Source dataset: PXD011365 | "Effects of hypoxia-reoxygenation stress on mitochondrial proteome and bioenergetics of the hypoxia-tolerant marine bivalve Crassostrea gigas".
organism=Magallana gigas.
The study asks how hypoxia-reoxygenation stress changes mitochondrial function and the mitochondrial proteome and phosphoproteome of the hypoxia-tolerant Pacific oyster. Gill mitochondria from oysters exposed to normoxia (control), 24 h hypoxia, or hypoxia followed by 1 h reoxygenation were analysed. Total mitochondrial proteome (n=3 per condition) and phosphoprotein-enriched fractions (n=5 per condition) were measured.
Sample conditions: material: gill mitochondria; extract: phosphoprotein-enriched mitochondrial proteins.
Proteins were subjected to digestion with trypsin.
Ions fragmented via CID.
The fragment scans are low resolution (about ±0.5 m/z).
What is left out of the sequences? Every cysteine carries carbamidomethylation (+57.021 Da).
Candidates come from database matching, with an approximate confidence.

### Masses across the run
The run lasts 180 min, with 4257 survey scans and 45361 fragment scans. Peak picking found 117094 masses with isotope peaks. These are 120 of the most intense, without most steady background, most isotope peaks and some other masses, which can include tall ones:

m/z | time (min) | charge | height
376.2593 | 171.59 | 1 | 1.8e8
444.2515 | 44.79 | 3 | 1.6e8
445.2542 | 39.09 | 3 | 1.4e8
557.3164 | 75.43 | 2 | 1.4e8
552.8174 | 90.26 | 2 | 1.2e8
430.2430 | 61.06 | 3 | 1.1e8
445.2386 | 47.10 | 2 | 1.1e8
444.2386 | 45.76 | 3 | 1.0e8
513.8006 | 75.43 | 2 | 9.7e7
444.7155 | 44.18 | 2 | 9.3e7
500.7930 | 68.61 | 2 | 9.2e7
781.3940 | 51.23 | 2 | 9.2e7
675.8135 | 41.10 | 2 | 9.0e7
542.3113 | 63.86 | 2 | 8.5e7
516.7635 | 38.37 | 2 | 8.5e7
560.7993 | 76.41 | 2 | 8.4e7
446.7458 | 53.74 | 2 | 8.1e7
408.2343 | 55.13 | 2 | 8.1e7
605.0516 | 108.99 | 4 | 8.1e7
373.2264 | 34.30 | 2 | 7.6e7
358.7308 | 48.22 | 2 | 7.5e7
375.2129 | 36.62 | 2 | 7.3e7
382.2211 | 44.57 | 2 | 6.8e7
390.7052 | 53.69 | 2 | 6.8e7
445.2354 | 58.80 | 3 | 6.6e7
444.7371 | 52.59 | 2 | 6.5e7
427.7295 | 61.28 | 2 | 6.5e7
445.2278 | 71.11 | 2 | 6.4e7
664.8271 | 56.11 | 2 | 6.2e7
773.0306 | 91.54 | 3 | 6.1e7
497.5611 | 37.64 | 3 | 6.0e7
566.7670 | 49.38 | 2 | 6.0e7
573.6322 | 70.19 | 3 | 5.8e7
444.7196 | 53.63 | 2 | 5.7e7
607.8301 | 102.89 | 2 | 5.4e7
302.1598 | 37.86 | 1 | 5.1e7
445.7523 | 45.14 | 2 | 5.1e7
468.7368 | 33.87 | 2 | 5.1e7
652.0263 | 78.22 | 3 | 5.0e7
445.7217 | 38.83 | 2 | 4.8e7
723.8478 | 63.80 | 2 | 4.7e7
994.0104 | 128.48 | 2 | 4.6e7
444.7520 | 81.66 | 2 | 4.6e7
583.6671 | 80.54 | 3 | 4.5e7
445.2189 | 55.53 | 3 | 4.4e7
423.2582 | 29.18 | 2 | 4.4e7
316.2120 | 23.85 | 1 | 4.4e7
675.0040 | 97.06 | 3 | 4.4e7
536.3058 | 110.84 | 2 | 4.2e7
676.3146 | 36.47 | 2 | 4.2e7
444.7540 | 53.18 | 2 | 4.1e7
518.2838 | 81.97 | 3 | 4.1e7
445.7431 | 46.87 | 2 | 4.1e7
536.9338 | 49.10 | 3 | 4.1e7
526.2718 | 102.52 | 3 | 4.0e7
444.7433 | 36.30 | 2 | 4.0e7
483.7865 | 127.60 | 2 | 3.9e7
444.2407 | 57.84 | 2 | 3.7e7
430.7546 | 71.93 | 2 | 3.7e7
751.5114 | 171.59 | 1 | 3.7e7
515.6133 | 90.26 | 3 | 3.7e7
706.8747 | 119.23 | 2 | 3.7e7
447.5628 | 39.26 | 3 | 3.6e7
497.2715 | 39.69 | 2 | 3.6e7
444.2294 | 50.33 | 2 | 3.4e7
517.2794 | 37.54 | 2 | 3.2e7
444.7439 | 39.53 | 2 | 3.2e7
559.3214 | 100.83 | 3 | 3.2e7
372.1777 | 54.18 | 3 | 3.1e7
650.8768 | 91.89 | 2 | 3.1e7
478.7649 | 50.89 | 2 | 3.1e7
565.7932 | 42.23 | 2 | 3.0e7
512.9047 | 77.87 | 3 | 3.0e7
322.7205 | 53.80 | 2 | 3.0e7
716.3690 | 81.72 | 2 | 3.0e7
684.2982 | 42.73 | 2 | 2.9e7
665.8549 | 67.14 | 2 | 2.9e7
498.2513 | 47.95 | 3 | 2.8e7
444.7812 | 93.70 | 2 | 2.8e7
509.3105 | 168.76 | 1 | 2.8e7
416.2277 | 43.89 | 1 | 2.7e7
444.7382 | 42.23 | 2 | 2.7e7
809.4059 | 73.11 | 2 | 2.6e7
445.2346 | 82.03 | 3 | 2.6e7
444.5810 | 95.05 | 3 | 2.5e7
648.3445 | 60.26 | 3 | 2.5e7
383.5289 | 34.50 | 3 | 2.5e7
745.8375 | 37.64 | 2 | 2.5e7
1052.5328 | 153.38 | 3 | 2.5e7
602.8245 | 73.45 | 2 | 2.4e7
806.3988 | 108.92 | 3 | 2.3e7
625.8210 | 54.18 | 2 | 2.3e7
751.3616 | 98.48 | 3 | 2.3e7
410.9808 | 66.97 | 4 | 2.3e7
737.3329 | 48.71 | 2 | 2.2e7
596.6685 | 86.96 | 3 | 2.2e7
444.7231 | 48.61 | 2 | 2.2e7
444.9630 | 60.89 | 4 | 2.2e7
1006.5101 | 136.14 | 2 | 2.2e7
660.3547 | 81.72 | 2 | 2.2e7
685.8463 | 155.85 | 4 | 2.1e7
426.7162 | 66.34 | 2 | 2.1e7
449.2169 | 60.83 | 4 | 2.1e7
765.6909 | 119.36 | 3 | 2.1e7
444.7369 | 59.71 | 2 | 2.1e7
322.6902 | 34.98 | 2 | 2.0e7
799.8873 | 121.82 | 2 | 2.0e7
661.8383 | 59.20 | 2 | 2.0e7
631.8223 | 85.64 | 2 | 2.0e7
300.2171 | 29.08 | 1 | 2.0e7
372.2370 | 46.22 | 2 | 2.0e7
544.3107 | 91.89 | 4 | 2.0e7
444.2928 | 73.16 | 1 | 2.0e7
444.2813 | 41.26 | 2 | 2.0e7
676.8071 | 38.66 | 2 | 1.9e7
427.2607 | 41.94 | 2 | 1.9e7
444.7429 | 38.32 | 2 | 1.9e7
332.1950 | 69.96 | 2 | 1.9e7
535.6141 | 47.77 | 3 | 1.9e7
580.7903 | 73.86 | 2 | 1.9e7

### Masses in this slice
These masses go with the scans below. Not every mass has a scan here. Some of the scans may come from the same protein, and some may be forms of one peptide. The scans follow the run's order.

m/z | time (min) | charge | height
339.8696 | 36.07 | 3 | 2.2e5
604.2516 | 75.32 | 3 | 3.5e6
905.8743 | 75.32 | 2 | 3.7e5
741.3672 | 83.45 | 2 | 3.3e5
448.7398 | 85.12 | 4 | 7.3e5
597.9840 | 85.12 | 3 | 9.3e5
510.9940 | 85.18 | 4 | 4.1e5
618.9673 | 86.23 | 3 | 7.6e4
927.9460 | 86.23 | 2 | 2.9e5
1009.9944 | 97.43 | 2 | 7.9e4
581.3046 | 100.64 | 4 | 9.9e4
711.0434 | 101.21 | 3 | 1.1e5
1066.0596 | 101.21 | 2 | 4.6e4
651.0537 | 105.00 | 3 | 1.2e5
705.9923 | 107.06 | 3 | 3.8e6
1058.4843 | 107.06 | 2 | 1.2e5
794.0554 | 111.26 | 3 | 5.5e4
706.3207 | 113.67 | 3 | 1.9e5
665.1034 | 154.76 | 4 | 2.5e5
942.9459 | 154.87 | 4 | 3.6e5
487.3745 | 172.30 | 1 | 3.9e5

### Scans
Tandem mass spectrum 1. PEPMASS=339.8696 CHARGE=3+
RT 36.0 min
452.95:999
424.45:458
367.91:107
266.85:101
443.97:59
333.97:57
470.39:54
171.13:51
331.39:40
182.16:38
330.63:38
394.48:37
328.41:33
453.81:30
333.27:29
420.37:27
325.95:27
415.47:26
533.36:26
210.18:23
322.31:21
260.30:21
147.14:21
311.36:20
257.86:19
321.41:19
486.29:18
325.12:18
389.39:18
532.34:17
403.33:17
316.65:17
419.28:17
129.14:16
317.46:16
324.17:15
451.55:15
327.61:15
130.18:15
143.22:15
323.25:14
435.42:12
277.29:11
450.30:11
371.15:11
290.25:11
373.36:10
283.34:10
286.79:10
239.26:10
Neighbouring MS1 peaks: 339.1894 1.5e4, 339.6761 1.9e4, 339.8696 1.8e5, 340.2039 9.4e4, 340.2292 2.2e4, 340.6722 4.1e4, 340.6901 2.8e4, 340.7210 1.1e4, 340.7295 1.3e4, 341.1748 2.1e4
Ions assigned:
ion	m/z
y1+ +K	147.14
y5++	266.85
y7++ +SD	367.91
y8++ +L	424.45
y9++ +G	452.95
b2+ +LG	171.13
Best candidate: LGLSDGSIKK 99%
Source protein: Sulfide:quinone oxidoreductase, mitochondrial (A0A8W8NM90, Magallana gigas)

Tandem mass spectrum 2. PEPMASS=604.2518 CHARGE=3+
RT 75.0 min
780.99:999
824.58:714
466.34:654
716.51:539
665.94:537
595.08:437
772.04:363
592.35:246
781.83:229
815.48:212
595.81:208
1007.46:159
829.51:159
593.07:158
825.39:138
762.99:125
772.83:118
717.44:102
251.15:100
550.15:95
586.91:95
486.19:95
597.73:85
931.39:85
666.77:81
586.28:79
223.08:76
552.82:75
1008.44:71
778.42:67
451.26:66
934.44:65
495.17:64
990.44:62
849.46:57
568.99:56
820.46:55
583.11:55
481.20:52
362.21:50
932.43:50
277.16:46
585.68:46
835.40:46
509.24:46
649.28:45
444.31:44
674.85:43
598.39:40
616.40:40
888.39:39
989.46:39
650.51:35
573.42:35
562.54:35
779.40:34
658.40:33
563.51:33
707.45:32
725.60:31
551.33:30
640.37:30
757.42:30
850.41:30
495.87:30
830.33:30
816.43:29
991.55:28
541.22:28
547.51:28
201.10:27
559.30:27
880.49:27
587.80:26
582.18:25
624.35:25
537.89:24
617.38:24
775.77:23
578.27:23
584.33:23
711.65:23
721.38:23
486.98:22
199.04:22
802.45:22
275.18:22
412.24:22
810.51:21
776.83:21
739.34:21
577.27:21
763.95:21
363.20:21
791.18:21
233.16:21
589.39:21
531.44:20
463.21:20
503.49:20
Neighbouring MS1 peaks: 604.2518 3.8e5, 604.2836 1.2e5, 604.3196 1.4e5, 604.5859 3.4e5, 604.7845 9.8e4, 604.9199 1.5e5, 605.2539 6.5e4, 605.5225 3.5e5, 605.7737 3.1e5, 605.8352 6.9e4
Ions assigned:
ion	m/z
y4+	592.35
y5+ +E	721.38
y7+ +HM	989.46
y10++ +PED	665.94
y11++ +T	716.51
y12++ +E	780.99
y13++ +S	824.58
b2+ +YS	251.15
b4+ +ET	481.20
b5+ +P	578.27
y7-H2O++	486.19
y12-H2O++	772.04
y13-H2O++	815.48
y13+++ or a5+	550.15
Best candidate: YSETPEDHMECVWK 99%
Source protein: Arb2 domain-containing protein (CGI_10003651, K1R8U3, Magallana gigas)

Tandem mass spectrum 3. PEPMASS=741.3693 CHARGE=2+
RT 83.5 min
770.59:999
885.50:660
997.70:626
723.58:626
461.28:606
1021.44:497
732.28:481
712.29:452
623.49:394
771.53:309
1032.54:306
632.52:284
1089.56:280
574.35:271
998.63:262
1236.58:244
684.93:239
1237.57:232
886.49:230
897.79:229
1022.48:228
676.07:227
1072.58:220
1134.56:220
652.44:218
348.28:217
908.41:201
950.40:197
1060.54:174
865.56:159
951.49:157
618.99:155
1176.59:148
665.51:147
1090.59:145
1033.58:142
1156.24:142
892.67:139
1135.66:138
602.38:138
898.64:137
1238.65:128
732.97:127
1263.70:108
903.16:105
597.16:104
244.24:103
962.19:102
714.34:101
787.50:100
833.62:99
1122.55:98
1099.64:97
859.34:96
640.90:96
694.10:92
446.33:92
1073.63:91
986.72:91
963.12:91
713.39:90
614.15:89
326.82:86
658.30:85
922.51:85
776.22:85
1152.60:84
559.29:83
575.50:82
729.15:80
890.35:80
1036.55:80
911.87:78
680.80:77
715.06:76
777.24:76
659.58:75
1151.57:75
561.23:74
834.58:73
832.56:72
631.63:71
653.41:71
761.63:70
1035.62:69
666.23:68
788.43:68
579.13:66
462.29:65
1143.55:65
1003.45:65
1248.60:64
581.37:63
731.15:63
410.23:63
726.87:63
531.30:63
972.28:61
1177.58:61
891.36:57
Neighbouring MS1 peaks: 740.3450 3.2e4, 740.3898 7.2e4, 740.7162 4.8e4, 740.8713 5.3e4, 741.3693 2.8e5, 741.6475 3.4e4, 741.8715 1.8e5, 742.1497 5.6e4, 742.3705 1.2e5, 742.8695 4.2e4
Ions assigned:
ion	m/z
y2+ +PK	244.24
y4+ +SD	446.33
y5+ +L	559.29
y6+ +V	658.30
y7+ +E	787.50
y8+ +Y	950.40
y9+ +A	1021.44
y11+ +SQ	1236.58
y11++	618.99
b5+	531.30
b8+ +YEV	922.51
b9+ +L	1035.62
b10+ +S	1122.55
y9-H2O+	1003.45
precursor-H2O++	732.28
y9+ isotope	1022.48
Best candidate: MISQAYEVLSDPK as its M+1 isotope 99%
Source protein: DnaJ-like protein subfamily A member 1 (A0A8W8P2A6, Magallana gigas)

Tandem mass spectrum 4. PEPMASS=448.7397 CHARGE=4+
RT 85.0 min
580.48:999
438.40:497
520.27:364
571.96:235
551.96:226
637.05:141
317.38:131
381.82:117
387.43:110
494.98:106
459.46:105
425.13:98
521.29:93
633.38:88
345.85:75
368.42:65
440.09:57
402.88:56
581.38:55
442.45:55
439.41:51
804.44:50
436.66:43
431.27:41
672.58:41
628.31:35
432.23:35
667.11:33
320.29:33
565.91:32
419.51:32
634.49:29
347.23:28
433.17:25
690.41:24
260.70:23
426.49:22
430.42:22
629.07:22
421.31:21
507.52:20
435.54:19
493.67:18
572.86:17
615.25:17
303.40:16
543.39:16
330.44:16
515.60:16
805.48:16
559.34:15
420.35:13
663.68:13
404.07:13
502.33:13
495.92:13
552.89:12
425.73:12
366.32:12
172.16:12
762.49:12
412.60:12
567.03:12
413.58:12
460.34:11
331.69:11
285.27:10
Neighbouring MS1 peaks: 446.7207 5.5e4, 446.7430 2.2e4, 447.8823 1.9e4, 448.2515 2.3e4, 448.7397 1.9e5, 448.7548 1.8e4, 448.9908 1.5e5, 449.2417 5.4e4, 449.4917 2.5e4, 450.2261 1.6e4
Ions assigned:
ion	m/z
y7++	438.40
y8++ +I	494.98
y9++ +N	551.96
y10++ +G	580.48
y10+++	387.43
y11++ +L	637.05
y11+++	425.13
b2+ +RY	320.29
b4+ +EA	520.27
b4++	260.70
b5+ +L	633.38
b5++	317.38
b6+ +G	690.41
b6++	345.85
b7+ +N	804.44
b7++	402.88
b8++ +I	459.46
b3-H2O+	431.27
a3+	421.31
b4+ isotope	521.29
b5+ isotope	634.49
b7+ isotope	805.48
Best candidate: RYEALGNIITDHVYK 99%
Source protein: Arb2 domain-containing protein (CGI_10003651, K1R8U3, Magallana gigas)

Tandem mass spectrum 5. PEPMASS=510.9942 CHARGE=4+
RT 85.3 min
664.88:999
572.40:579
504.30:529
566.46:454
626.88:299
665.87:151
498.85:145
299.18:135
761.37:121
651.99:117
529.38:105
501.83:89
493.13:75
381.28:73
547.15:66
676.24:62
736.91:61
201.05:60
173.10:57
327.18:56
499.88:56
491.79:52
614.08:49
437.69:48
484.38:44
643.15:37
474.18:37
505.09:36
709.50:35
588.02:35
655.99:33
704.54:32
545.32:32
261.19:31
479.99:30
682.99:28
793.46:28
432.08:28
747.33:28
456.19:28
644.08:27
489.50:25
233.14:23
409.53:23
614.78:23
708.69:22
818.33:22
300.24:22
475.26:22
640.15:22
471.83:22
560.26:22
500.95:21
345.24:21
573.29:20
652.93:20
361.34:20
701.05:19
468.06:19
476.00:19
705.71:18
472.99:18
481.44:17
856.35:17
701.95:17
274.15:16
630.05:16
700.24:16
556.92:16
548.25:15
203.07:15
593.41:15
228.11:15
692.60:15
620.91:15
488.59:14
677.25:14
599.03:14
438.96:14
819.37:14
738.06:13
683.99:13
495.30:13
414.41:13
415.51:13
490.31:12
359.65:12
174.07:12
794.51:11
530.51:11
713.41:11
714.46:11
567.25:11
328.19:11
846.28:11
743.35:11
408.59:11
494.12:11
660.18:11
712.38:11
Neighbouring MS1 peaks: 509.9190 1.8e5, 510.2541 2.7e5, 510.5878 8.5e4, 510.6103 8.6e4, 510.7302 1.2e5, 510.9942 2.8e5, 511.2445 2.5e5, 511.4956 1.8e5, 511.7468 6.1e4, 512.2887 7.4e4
Ions assigned:
ion	m/z
y12++	736.91
y13++ +I	793.46
y14+++ +E	572.40
y15+++ +Y	626.88
b2+ +YY	327.18
b3+ +E	456.19
b5+ +IA	640.15
y14-H2O+++	566.46
a2+	299.18
y8++ or y13+++	529.38
Best candidate: YYEIASEKDFFEESKR 95%
Source protein: Thioredoxin domain-containing protein 9 (CGI_10027747, K1PVT8, Magallana gigas)

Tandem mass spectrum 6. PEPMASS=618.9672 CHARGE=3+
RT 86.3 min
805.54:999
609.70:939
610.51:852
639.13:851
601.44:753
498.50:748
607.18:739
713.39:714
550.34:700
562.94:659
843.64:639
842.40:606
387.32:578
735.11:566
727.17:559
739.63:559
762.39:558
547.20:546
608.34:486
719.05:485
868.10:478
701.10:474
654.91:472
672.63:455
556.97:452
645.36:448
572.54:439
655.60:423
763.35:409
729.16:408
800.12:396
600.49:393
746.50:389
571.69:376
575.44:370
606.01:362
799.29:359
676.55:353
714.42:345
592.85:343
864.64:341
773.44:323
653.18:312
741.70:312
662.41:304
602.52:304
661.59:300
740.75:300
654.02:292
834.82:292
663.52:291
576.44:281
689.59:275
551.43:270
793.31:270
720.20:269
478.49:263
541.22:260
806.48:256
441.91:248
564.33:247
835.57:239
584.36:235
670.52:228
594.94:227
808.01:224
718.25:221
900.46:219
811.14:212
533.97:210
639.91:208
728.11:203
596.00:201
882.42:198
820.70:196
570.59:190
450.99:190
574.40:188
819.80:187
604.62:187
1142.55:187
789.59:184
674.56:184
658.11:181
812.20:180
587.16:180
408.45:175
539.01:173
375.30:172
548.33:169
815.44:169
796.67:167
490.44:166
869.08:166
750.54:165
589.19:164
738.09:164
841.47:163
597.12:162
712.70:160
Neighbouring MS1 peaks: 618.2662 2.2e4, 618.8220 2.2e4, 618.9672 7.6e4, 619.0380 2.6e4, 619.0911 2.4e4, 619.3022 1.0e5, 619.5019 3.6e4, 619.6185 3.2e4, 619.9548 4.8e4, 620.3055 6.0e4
Ions assigned:
ion	m/z
y3+ +PDR	387.32
y4+ +Y	550.34
y5+ +Y	713.39
y6+ +E	842.40
y7++ +I	478.49
y9++ +AT	564.33
b9+	900.46
b9++	450.99
b11+ +IE	1142.55
b13++ +YY	735.11
y4+ isotope	551.43
y5+ isotope	714.42
Best candidate: VSLADQNATIEYYPDR 90%
Source protein: P-type Cu(+) transporter (CGI_10013657, K1PPD4, Magallana gigas)

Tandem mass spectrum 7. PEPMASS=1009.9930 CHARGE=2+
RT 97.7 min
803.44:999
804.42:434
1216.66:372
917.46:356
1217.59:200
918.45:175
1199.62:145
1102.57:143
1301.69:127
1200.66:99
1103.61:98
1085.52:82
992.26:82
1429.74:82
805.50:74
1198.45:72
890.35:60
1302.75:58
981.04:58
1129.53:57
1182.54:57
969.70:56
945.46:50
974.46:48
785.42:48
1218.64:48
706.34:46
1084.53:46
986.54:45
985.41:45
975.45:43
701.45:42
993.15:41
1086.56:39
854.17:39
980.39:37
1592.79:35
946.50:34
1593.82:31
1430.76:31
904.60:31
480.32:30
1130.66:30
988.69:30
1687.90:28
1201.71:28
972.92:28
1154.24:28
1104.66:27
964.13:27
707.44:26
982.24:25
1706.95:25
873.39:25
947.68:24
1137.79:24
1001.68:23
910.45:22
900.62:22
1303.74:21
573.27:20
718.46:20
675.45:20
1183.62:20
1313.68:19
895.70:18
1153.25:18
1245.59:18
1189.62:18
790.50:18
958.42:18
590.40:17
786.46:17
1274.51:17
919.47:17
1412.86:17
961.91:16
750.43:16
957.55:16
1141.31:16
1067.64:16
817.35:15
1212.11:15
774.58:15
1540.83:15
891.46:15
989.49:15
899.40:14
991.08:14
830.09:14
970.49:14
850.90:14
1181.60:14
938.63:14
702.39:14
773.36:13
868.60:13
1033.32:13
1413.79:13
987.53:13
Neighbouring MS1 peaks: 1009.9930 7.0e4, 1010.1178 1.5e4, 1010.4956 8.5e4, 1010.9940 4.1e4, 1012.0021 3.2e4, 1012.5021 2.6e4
Ions assigned:
ion	m/z
y4+	480.32
y6+ +PE	706.34
y7+ +P	803.44
y8+ +N	917.46
y10+ +LV	1129.53
y12+ +GD	1301.69
y13+ +Q	1429.74
y14+ +Y	1592.79
y15+ +N	1706.95
y16++ +I	910.45
y18++ +GA	974.46
b7+	718.46
b9+ +GD	890.35
b11+ +LV	1102.57
b12+ +N	1216.66
b13+ +P	1313.68
y7-H2O+	785.42
b6-NH3+	573.27
b7-NH3+	701.45
b9-NH3+	873.39
b10-H2O+	985.41
b10-NH3+	986.54
b11-H2O+	1084.53
b11-NH3+	1085.52
b12-NH3+	1199.62
b7-NH3+ isotope	702.39
y6+ isotope	707.44
y7+ isotope	804.42
b9+ isotope	891.46
y8+ isotope	918.45
b10-NH3+ isotope	987.53
b11-NH3+ isotope	1086.56
b11+ isotope	1103.61
y10+ isotope	1130.66
b12-NH3+ isotope	1200.66
b12+ isotope	1217.59
y12+ isotope	1302.75
y13+ isotope	1430.76
y14+ isotope	1593.82
Best candidate: AGAINYQGDLVNPPEFGEK 99%
Source protein: Thioredoxin domain-containing protein 9 (CGI_10027747, K1PVT8, Magallana gigas)

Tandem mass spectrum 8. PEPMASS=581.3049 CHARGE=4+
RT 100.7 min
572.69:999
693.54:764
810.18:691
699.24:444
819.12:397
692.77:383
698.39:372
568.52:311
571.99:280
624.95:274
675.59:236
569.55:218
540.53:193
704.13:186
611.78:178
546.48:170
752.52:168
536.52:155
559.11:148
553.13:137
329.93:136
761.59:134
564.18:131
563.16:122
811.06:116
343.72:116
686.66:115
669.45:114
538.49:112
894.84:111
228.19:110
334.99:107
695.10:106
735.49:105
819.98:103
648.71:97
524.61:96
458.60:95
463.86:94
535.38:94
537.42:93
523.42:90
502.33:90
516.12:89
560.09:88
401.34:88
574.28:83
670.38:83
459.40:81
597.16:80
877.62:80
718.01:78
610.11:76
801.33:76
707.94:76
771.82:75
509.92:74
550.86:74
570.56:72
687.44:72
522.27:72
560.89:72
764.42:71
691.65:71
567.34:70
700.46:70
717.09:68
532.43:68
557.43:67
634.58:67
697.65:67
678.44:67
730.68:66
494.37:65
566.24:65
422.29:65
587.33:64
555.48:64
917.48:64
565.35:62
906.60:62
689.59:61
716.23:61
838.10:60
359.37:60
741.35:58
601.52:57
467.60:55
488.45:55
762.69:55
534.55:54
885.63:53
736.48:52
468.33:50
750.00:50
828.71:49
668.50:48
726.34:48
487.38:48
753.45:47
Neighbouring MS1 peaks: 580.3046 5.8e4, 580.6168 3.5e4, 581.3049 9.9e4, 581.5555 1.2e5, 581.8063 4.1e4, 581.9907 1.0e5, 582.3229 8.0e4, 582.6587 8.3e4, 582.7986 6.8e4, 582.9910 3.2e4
Ions assigned:
ion	m/z
y4+	535.38
y9++	568.52
y10++ +L	624.95
y11++ +T	675.59
y12++ +G	704.13
y13++ +D	761.59
y14++ +D	819.12
y14+++	546.48
y18+++	699.24
b2+ +VK	228.19
b5+ +PDF	587.33
b6++ +V	343.72
b7+ +D	801.33
b7++	401.34
b16++	894.84
b6-NH3+	669.45
Best candidate: VKPDFVDDGTLSRDEIIFQK 99%
Source protein: P-type Cu(+) transporter (CGI_10013657, K1PPD4, Magallana gigas)

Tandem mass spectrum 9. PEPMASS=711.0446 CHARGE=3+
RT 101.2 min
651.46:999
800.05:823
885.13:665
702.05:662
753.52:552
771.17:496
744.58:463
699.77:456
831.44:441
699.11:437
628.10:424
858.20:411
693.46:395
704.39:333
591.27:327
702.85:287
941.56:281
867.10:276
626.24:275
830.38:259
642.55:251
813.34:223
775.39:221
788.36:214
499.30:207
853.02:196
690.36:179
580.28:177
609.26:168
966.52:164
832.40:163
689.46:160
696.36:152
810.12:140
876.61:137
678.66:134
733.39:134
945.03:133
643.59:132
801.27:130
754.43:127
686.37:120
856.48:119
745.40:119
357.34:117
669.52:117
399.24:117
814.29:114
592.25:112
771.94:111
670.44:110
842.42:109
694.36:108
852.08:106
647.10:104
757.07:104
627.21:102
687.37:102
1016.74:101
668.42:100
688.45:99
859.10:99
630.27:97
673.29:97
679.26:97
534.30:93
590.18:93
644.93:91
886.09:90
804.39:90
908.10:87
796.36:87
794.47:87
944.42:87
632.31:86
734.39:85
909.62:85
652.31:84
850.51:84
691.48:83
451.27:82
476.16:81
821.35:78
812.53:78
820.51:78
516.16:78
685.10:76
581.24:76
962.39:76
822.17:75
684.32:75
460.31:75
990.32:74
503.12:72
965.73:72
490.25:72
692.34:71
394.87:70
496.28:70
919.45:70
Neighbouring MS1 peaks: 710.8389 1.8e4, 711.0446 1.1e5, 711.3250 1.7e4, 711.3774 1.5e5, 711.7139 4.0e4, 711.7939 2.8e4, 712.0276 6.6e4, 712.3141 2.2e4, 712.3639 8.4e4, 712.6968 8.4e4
Ions assigned:
ion	m/z
y4+	490.25
y5+ +T	591.27
y6+ +I	704.39
y7+ +A	775.39
y12++	651.46
y14++ +GF	753.52
y15++ +I	810.12
y16++ +N	867.10
b4+	399.24
b6+ +NI	626.24
b8+ +GF	830.38
b12++	628.10
b15++ +TAI	771.17
b16++ +T	821.35
y6-H2O+	686.37
b6-NH3+	609.26
b8-NH3+	813.34
y5+ isotope	592.25
b6+ isotope	627.21
b8-NH3+ isotope	814.29
Best candidate: ANNVNIGFPLTNTAITQSQK 99%
Source protein: Large ribosomal subunit protein mL38 (A0A8W8N0Q6, Magallana gigas)

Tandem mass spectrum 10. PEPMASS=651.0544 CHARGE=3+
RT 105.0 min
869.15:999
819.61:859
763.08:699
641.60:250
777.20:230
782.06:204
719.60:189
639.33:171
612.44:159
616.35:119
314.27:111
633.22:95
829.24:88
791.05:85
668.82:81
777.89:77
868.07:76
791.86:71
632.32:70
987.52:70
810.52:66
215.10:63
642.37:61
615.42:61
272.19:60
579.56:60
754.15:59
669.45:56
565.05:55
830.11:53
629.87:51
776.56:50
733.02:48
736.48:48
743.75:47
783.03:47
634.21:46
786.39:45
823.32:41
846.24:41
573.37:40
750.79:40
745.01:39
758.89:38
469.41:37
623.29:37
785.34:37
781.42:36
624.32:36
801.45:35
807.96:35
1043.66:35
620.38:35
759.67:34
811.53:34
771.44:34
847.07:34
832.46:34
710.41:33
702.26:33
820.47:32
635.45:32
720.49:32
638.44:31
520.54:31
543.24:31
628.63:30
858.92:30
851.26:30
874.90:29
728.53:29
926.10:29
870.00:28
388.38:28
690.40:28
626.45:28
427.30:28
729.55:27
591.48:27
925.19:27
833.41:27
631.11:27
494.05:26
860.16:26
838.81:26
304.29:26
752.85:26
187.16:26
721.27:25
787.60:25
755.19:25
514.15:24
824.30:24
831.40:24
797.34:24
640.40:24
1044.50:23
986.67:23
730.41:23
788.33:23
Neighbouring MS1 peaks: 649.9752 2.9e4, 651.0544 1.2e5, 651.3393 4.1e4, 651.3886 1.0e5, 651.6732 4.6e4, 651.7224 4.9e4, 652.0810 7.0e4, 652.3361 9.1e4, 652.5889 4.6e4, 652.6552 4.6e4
Ions assigned:
ion	m/z
y11++	612.44
y12++ +I	668.82
y13++ +T	719.60
y14++ +S	763.08
y15++ +I	819.61
y16++ +V	869.15
b2+ +TL	215.10
b3+ +V	314.27
b4+ +I	427.30
b6+ +ST	615.42
b7+ +I	728.53
Best candidate: TLVISTIPGEIIKPNDIK 90%
Source protein: DnaJ-like protein subfamily A member 1 (A0A8W8P2A6, Magallana gigas)

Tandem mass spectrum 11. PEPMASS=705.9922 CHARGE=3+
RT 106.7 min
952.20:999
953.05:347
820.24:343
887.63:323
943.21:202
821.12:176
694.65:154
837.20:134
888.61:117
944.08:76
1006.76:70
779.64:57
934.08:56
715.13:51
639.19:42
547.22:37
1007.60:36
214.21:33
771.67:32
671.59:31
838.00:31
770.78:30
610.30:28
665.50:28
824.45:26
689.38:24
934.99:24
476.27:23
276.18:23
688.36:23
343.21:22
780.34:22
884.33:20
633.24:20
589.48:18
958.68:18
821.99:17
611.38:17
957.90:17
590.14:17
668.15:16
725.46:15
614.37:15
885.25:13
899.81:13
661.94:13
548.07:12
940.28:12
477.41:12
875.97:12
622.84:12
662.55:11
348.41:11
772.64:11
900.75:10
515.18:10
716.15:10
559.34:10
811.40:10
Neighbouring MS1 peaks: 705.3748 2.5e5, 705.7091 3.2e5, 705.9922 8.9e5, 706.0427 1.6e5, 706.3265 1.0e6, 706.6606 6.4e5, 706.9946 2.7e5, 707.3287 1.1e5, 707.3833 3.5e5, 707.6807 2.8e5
Ions assigned:
ion	m/z
y5+	610.30
y7+ +VD	824.45
y12++	715.13
y13++ +E	779.64
y14++ +D	837.20
y15++ +T	887.63
y16++ +E	952.20
b2+ +NV	214.21
b3+ +E	343.21
b6+ +TDE	688.36
y16-H2O++	943.21
Best candidate: NVETDEPFNFVVDPDNHK 90%
Source protein: Arb2 domain-containing protein (CGI_10003651, K1R8U3, Magallana gigas)

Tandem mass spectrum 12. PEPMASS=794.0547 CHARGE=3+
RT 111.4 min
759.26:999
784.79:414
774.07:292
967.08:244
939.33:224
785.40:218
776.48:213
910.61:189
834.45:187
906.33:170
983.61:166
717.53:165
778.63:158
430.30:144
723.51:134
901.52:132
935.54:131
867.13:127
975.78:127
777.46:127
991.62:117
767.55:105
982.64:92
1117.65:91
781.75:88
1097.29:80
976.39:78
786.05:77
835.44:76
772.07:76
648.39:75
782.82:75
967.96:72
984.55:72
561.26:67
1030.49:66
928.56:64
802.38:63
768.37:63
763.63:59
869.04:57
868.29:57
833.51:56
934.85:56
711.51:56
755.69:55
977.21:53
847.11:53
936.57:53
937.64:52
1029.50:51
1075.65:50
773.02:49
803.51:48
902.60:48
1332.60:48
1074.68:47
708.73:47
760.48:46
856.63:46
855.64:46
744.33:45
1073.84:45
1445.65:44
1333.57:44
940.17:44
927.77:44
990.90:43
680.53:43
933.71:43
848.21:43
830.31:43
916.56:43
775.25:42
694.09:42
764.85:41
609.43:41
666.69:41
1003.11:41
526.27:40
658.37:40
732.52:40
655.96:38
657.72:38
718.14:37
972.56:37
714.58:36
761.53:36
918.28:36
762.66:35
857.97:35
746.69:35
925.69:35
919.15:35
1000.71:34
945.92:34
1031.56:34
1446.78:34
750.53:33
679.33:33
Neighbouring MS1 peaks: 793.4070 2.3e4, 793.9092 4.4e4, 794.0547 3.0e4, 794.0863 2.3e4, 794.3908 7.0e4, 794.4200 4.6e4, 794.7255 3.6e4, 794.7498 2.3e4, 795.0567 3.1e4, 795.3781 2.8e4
Ions assigned:
ion	m/z
y4+	430.30
y5+ +M	561.26
y6+ +S	648.39
y8+ +GE	834.45
y9+ +T	935.54
b5+	526.27
b12+	1332.60
b13+ +I	1445.65
b13++	723.51
b14++ +T	774.07
b16++ +GE	867.13
b17++ +S	910.61
b21++	1117.65
b6-H2O+	609.43
b17-H2O++	901.52
b18-H2O++	967.08
y8+ isotope	835.44
y9+ isotope	936.57
b12+ isotope	1333.57
b13+ isotope	1446.78
Best candidate: IIEGITTCDESLITGESMPVSK 99%
Source protein: P-type Cu(+) transporter (CGI_10013657, K1PPD4, Magallana gigas)

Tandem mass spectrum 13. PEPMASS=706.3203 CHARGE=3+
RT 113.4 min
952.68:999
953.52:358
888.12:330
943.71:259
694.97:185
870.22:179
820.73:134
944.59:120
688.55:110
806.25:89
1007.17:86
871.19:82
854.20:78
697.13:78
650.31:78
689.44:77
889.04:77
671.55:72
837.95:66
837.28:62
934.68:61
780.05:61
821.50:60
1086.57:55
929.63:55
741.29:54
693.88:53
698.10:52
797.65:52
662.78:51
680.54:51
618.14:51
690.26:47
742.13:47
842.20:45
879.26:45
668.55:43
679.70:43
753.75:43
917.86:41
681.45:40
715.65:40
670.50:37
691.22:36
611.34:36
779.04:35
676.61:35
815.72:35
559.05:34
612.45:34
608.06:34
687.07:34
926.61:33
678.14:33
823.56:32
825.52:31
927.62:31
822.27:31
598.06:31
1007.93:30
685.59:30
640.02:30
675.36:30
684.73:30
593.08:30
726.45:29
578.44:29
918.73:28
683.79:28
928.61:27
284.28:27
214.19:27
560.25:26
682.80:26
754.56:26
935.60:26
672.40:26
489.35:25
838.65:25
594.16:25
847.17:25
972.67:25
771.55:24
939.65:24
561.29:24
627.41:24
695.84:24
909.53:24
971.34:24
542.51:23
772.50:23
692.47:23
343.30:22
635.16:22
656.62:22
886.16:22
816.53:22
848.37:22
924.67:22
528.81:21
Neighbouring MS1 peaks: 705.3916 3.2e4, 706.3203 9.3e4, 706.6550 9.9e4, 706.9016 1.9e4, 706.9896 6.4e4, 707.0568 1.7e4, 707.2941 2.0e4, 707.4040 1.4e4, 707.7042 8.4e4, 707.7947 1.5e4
Compared with scan 11, this peptide measures about 0.98 Da heavier. Shared peaks include scan 11's b2+, b3+, y15++ and y16++.
Ions assigned:
ion	m/z
y2+ +HK	284.28
y5+ +PDN[Deamidated]	611.34
y6+ +D	726.45
y7+ +V	825.52
y15++	888.12
y16++ +E	952.68
b2+ +NV	214.19
b3+ +E	343.30
y16-H2O++	943.71
Best candidate: NVETDEPFNFVVDPDN[Deamidated]HK 95%
Source protein: Arb2 domain-containing protein (CGI_10003651, K1R8U3, Magallana gigas)

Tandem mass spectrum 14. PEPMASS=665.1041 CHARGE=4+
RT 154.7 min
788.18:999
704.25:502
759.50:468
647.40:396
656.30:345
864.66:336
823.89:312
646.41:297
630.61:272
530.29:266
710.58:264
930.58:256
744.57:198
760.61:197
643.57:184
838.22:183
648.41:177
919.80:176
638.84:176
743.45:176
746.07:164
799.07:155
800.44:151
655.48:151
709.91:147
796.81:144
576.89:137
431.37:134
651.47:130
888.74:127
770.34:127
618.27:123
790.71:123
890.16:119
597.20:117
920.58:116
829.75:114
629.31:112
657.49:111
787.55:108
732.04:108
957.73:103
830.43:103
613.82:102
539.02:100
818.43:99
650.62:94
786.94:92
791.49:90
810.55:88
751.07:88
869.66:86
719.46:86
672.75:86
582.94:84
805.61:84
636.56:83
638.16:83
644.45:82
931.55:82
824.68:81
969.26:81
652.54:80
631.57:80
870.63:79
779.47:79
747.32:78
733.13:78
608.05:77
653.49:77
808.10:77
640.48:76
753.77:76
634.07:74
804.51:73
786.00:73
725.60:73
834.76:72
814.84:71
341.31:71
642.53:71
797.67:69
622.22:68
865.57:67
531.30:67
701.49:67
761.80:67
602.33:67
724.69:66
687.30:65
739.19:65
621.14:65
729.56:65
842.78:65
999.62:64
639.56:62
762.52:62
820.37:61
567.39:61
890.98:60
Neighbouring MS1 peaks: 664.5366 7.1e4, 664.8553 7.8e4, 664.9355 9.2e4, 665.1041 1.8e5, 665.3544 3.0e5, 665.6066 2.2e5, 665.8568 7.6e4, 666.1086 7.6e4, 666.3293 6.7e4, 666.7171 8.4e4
Ions assigned:
ion	m/z
y5+	431.37
y6+ +V	530.29
y7+ +L	643.57
y8+ +T	744.57
y9+ +W	930.58
b14++	808.10
b15++ +L	864.66
b16++ +W	957.73
b13++ or y20+++	759.50
y6+ isotope	531.30
y7+ isotope	644.45
y9+ isotope	931.55
Best candidate: VAVIEPSETHYYQPLWTLVGGGIK 90%
Source protein: Sulfide:quinone oxidoreductase, mitochondrial (A0A8W8NM90, Magallana gigas)

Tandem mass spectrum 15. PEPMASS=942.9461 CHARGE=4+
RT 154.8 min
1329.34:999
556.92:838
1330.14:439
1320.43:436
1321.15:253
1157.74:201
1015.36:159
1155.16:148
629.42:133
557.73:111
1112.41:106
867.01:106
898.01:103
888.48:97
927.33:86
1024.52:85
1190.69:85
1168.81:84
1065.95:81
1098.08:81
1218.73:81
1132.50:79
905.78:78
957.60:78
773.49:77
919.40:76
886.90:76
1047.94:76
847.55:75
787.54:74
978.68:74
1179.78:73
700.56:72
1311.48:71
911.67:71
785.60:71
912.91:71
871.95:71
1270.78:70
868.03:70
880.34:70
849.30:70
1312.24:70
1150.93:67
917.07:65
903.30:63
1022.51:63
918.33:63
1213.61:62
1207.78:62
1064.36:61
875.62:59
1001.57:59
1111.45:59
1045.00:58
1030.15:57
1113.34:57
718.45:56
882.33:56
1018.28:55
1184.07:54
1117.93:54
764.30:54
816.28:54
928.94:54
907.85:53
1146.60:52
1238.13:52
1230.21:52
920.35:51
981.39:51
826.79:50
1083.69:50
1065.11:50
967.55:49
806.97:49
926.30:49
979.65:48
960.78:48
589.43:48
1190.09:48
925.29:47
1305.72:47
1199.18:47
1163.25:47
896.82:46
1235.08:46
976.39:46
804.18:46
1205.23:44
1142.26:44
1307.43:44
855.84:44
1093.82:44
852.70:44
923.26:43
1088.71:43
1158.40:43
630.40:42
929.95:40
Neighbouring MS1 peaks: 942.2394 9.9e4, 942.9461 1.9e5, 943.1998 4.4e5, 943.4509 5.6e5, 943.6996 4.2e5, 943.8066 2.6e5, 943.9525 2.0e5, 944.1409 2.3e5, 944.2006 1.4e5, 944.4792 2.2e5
Ions assigned:
ion	m/z
y5+	629.42
y9+	1015.36
y10+ +P	1112.41
y10++	556.92
y16++	898.01
y21++	1218.73
b23++	1329.34
b23-H2O++ or b23-NH3++	1320.43
y5+ isotope	630.40
y10+ isotope	1113.34
Best candidate: EAVFENLDTGEKETFTYSMLHLTPPMSAPDELR 99%
Source protein: Sulfide:quinone oxidoreductase, mitochondrial (A0A8W8NM90, Magallana gigas)

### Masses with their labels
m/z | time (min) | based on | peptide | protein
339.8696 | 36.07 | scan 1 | LGLSDGSIKK | Sulfide:quinone oxidoreductase, mitochondrial (A0A8W8NM90)
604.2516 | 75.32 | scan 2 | YSETPEDHMECVWK | Arb2 domain-containing protein (K1R8U3)
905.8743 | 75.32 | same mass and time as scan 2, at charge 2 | YSETPEDHMECVWK | Arb2 domain-containing protein (K1R8U3)
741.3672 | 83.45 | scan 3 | MISQAYEVLSDPK as its M+1 isotope | DnaJ-like protein subfamily A member 1 (A0A8W8P2A6)
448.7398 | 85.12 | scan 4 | RYEALGNIITDHVYK | Arb2 domain-containing protein (K1R8U3)
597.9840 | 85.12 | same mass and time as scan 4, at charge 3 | RYEALGNIITDHVYK | Arb2 domain-containing protein (K1R8U3)
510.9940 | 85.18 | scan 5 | YYEIASEKDFFEESKR | Thioredoxin domain-containing protein 9 (K1PVT8)
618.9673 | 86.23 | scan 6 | VSLADQNATIEYYPDR | P-type Cu(+) transporter (K1PPD4)
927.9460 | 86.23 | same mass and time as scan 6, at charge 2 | VSLADQNATIEYYPDR | P-type Cu(+) transporter (K1PPD4)
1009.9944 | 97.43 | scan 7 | AGAINYQGDLVNPPEFGEK | Thioredoxin domain-containing protein 9 (K1PVT8)
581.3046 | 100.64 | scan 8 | VKPDFVDDGTLSRDEIIFQK | P-type Cu(+) transporter (K1PPD4)
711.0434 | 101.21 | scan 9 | ANNVNIGFPLTNTAITQSQK | Large ribosomal subunit protein mL38 (A0A8W8N0Q6)
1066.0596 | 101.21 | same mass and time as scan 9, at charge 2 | ANNVNIGFPLTNTAITQSQK | Large ribosomal subunit protein mL38 (A0A8W8N0Q6)
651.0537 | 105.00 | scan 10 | TLVISTIPGEIIKPNDIK | DnaJ-like protein subfamily A member 1 (A0A8W8P2A6)
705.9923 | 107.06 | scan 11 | NVETDEPFNFVVDPDNHK | Arb2 domain-containing protein (K1R8U3)
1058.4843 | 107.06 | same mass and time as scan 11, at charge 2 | NVETDEPFNFVVDPDNHK | Arb2 domain-containing protein (K1R8U3)
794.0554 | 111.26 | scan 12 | IIEGITTCDESLITGESMPVSK | P-type Cu(+) transporter (K1PPD4)
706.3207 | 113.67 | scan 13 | NVETDEPFNFVVDPDN[Deamidated]HK | Arb2 domain-containing protein (K1R8U3)
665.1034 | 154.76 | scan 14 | VAVIEPSETHYYQPLWTLVGGGIK | Sulfide:quinone oxidoreductase, mitochondrial (A0A8W8NM90)
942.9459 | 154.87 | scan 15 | EAVFENLDTGEKETFTYSMLHLTPPMSAPDELR | Sulfide:quinone oxidoreductase, mitochondrial (A0A8W8NM90)
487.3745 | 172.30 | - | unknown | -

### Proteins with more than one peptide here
- Scans 1, 14 and 15: 3 peptides of Sulfide:quinone oxidoreductase, mitochondrial (A0A8W8NM90, Magallana gigas). These scans cover residues 63-86, 265-297 and 440-449 of its 450 residues.
- Scans 2, 4, 11 and 13: 3 peptides of Arb2 domain-containing protein (CGI_10003651, K1R8U3, Magallana gigas). These scans cover residues 130-147, 152-166 and 268-281 of its 453 residues.
- Scans 3 and 10: 2 peptides of DnaJ-like protein subfamily A member 1 (A0A8W8P2A6, Magallana gigas). These scans cover residues 47-59 and 287-304 of its 399 residues.
- Scans 5 and 7: 2 peptides of Thioredoxin domain-containing protein 9 (CGI_10027747, K1PVT8, Magallana gigas). These scans cover residues 65-80 and 174-192 of its 221 residues.
- Scans 6, 8 and 12: 3 peptides of P-type Cu(+) transporter (CGI_10013657, K1PPD4, Magallana gigas). These scans cover residues 446-461, 914-935 and 1019-1038 of its 1542 residues.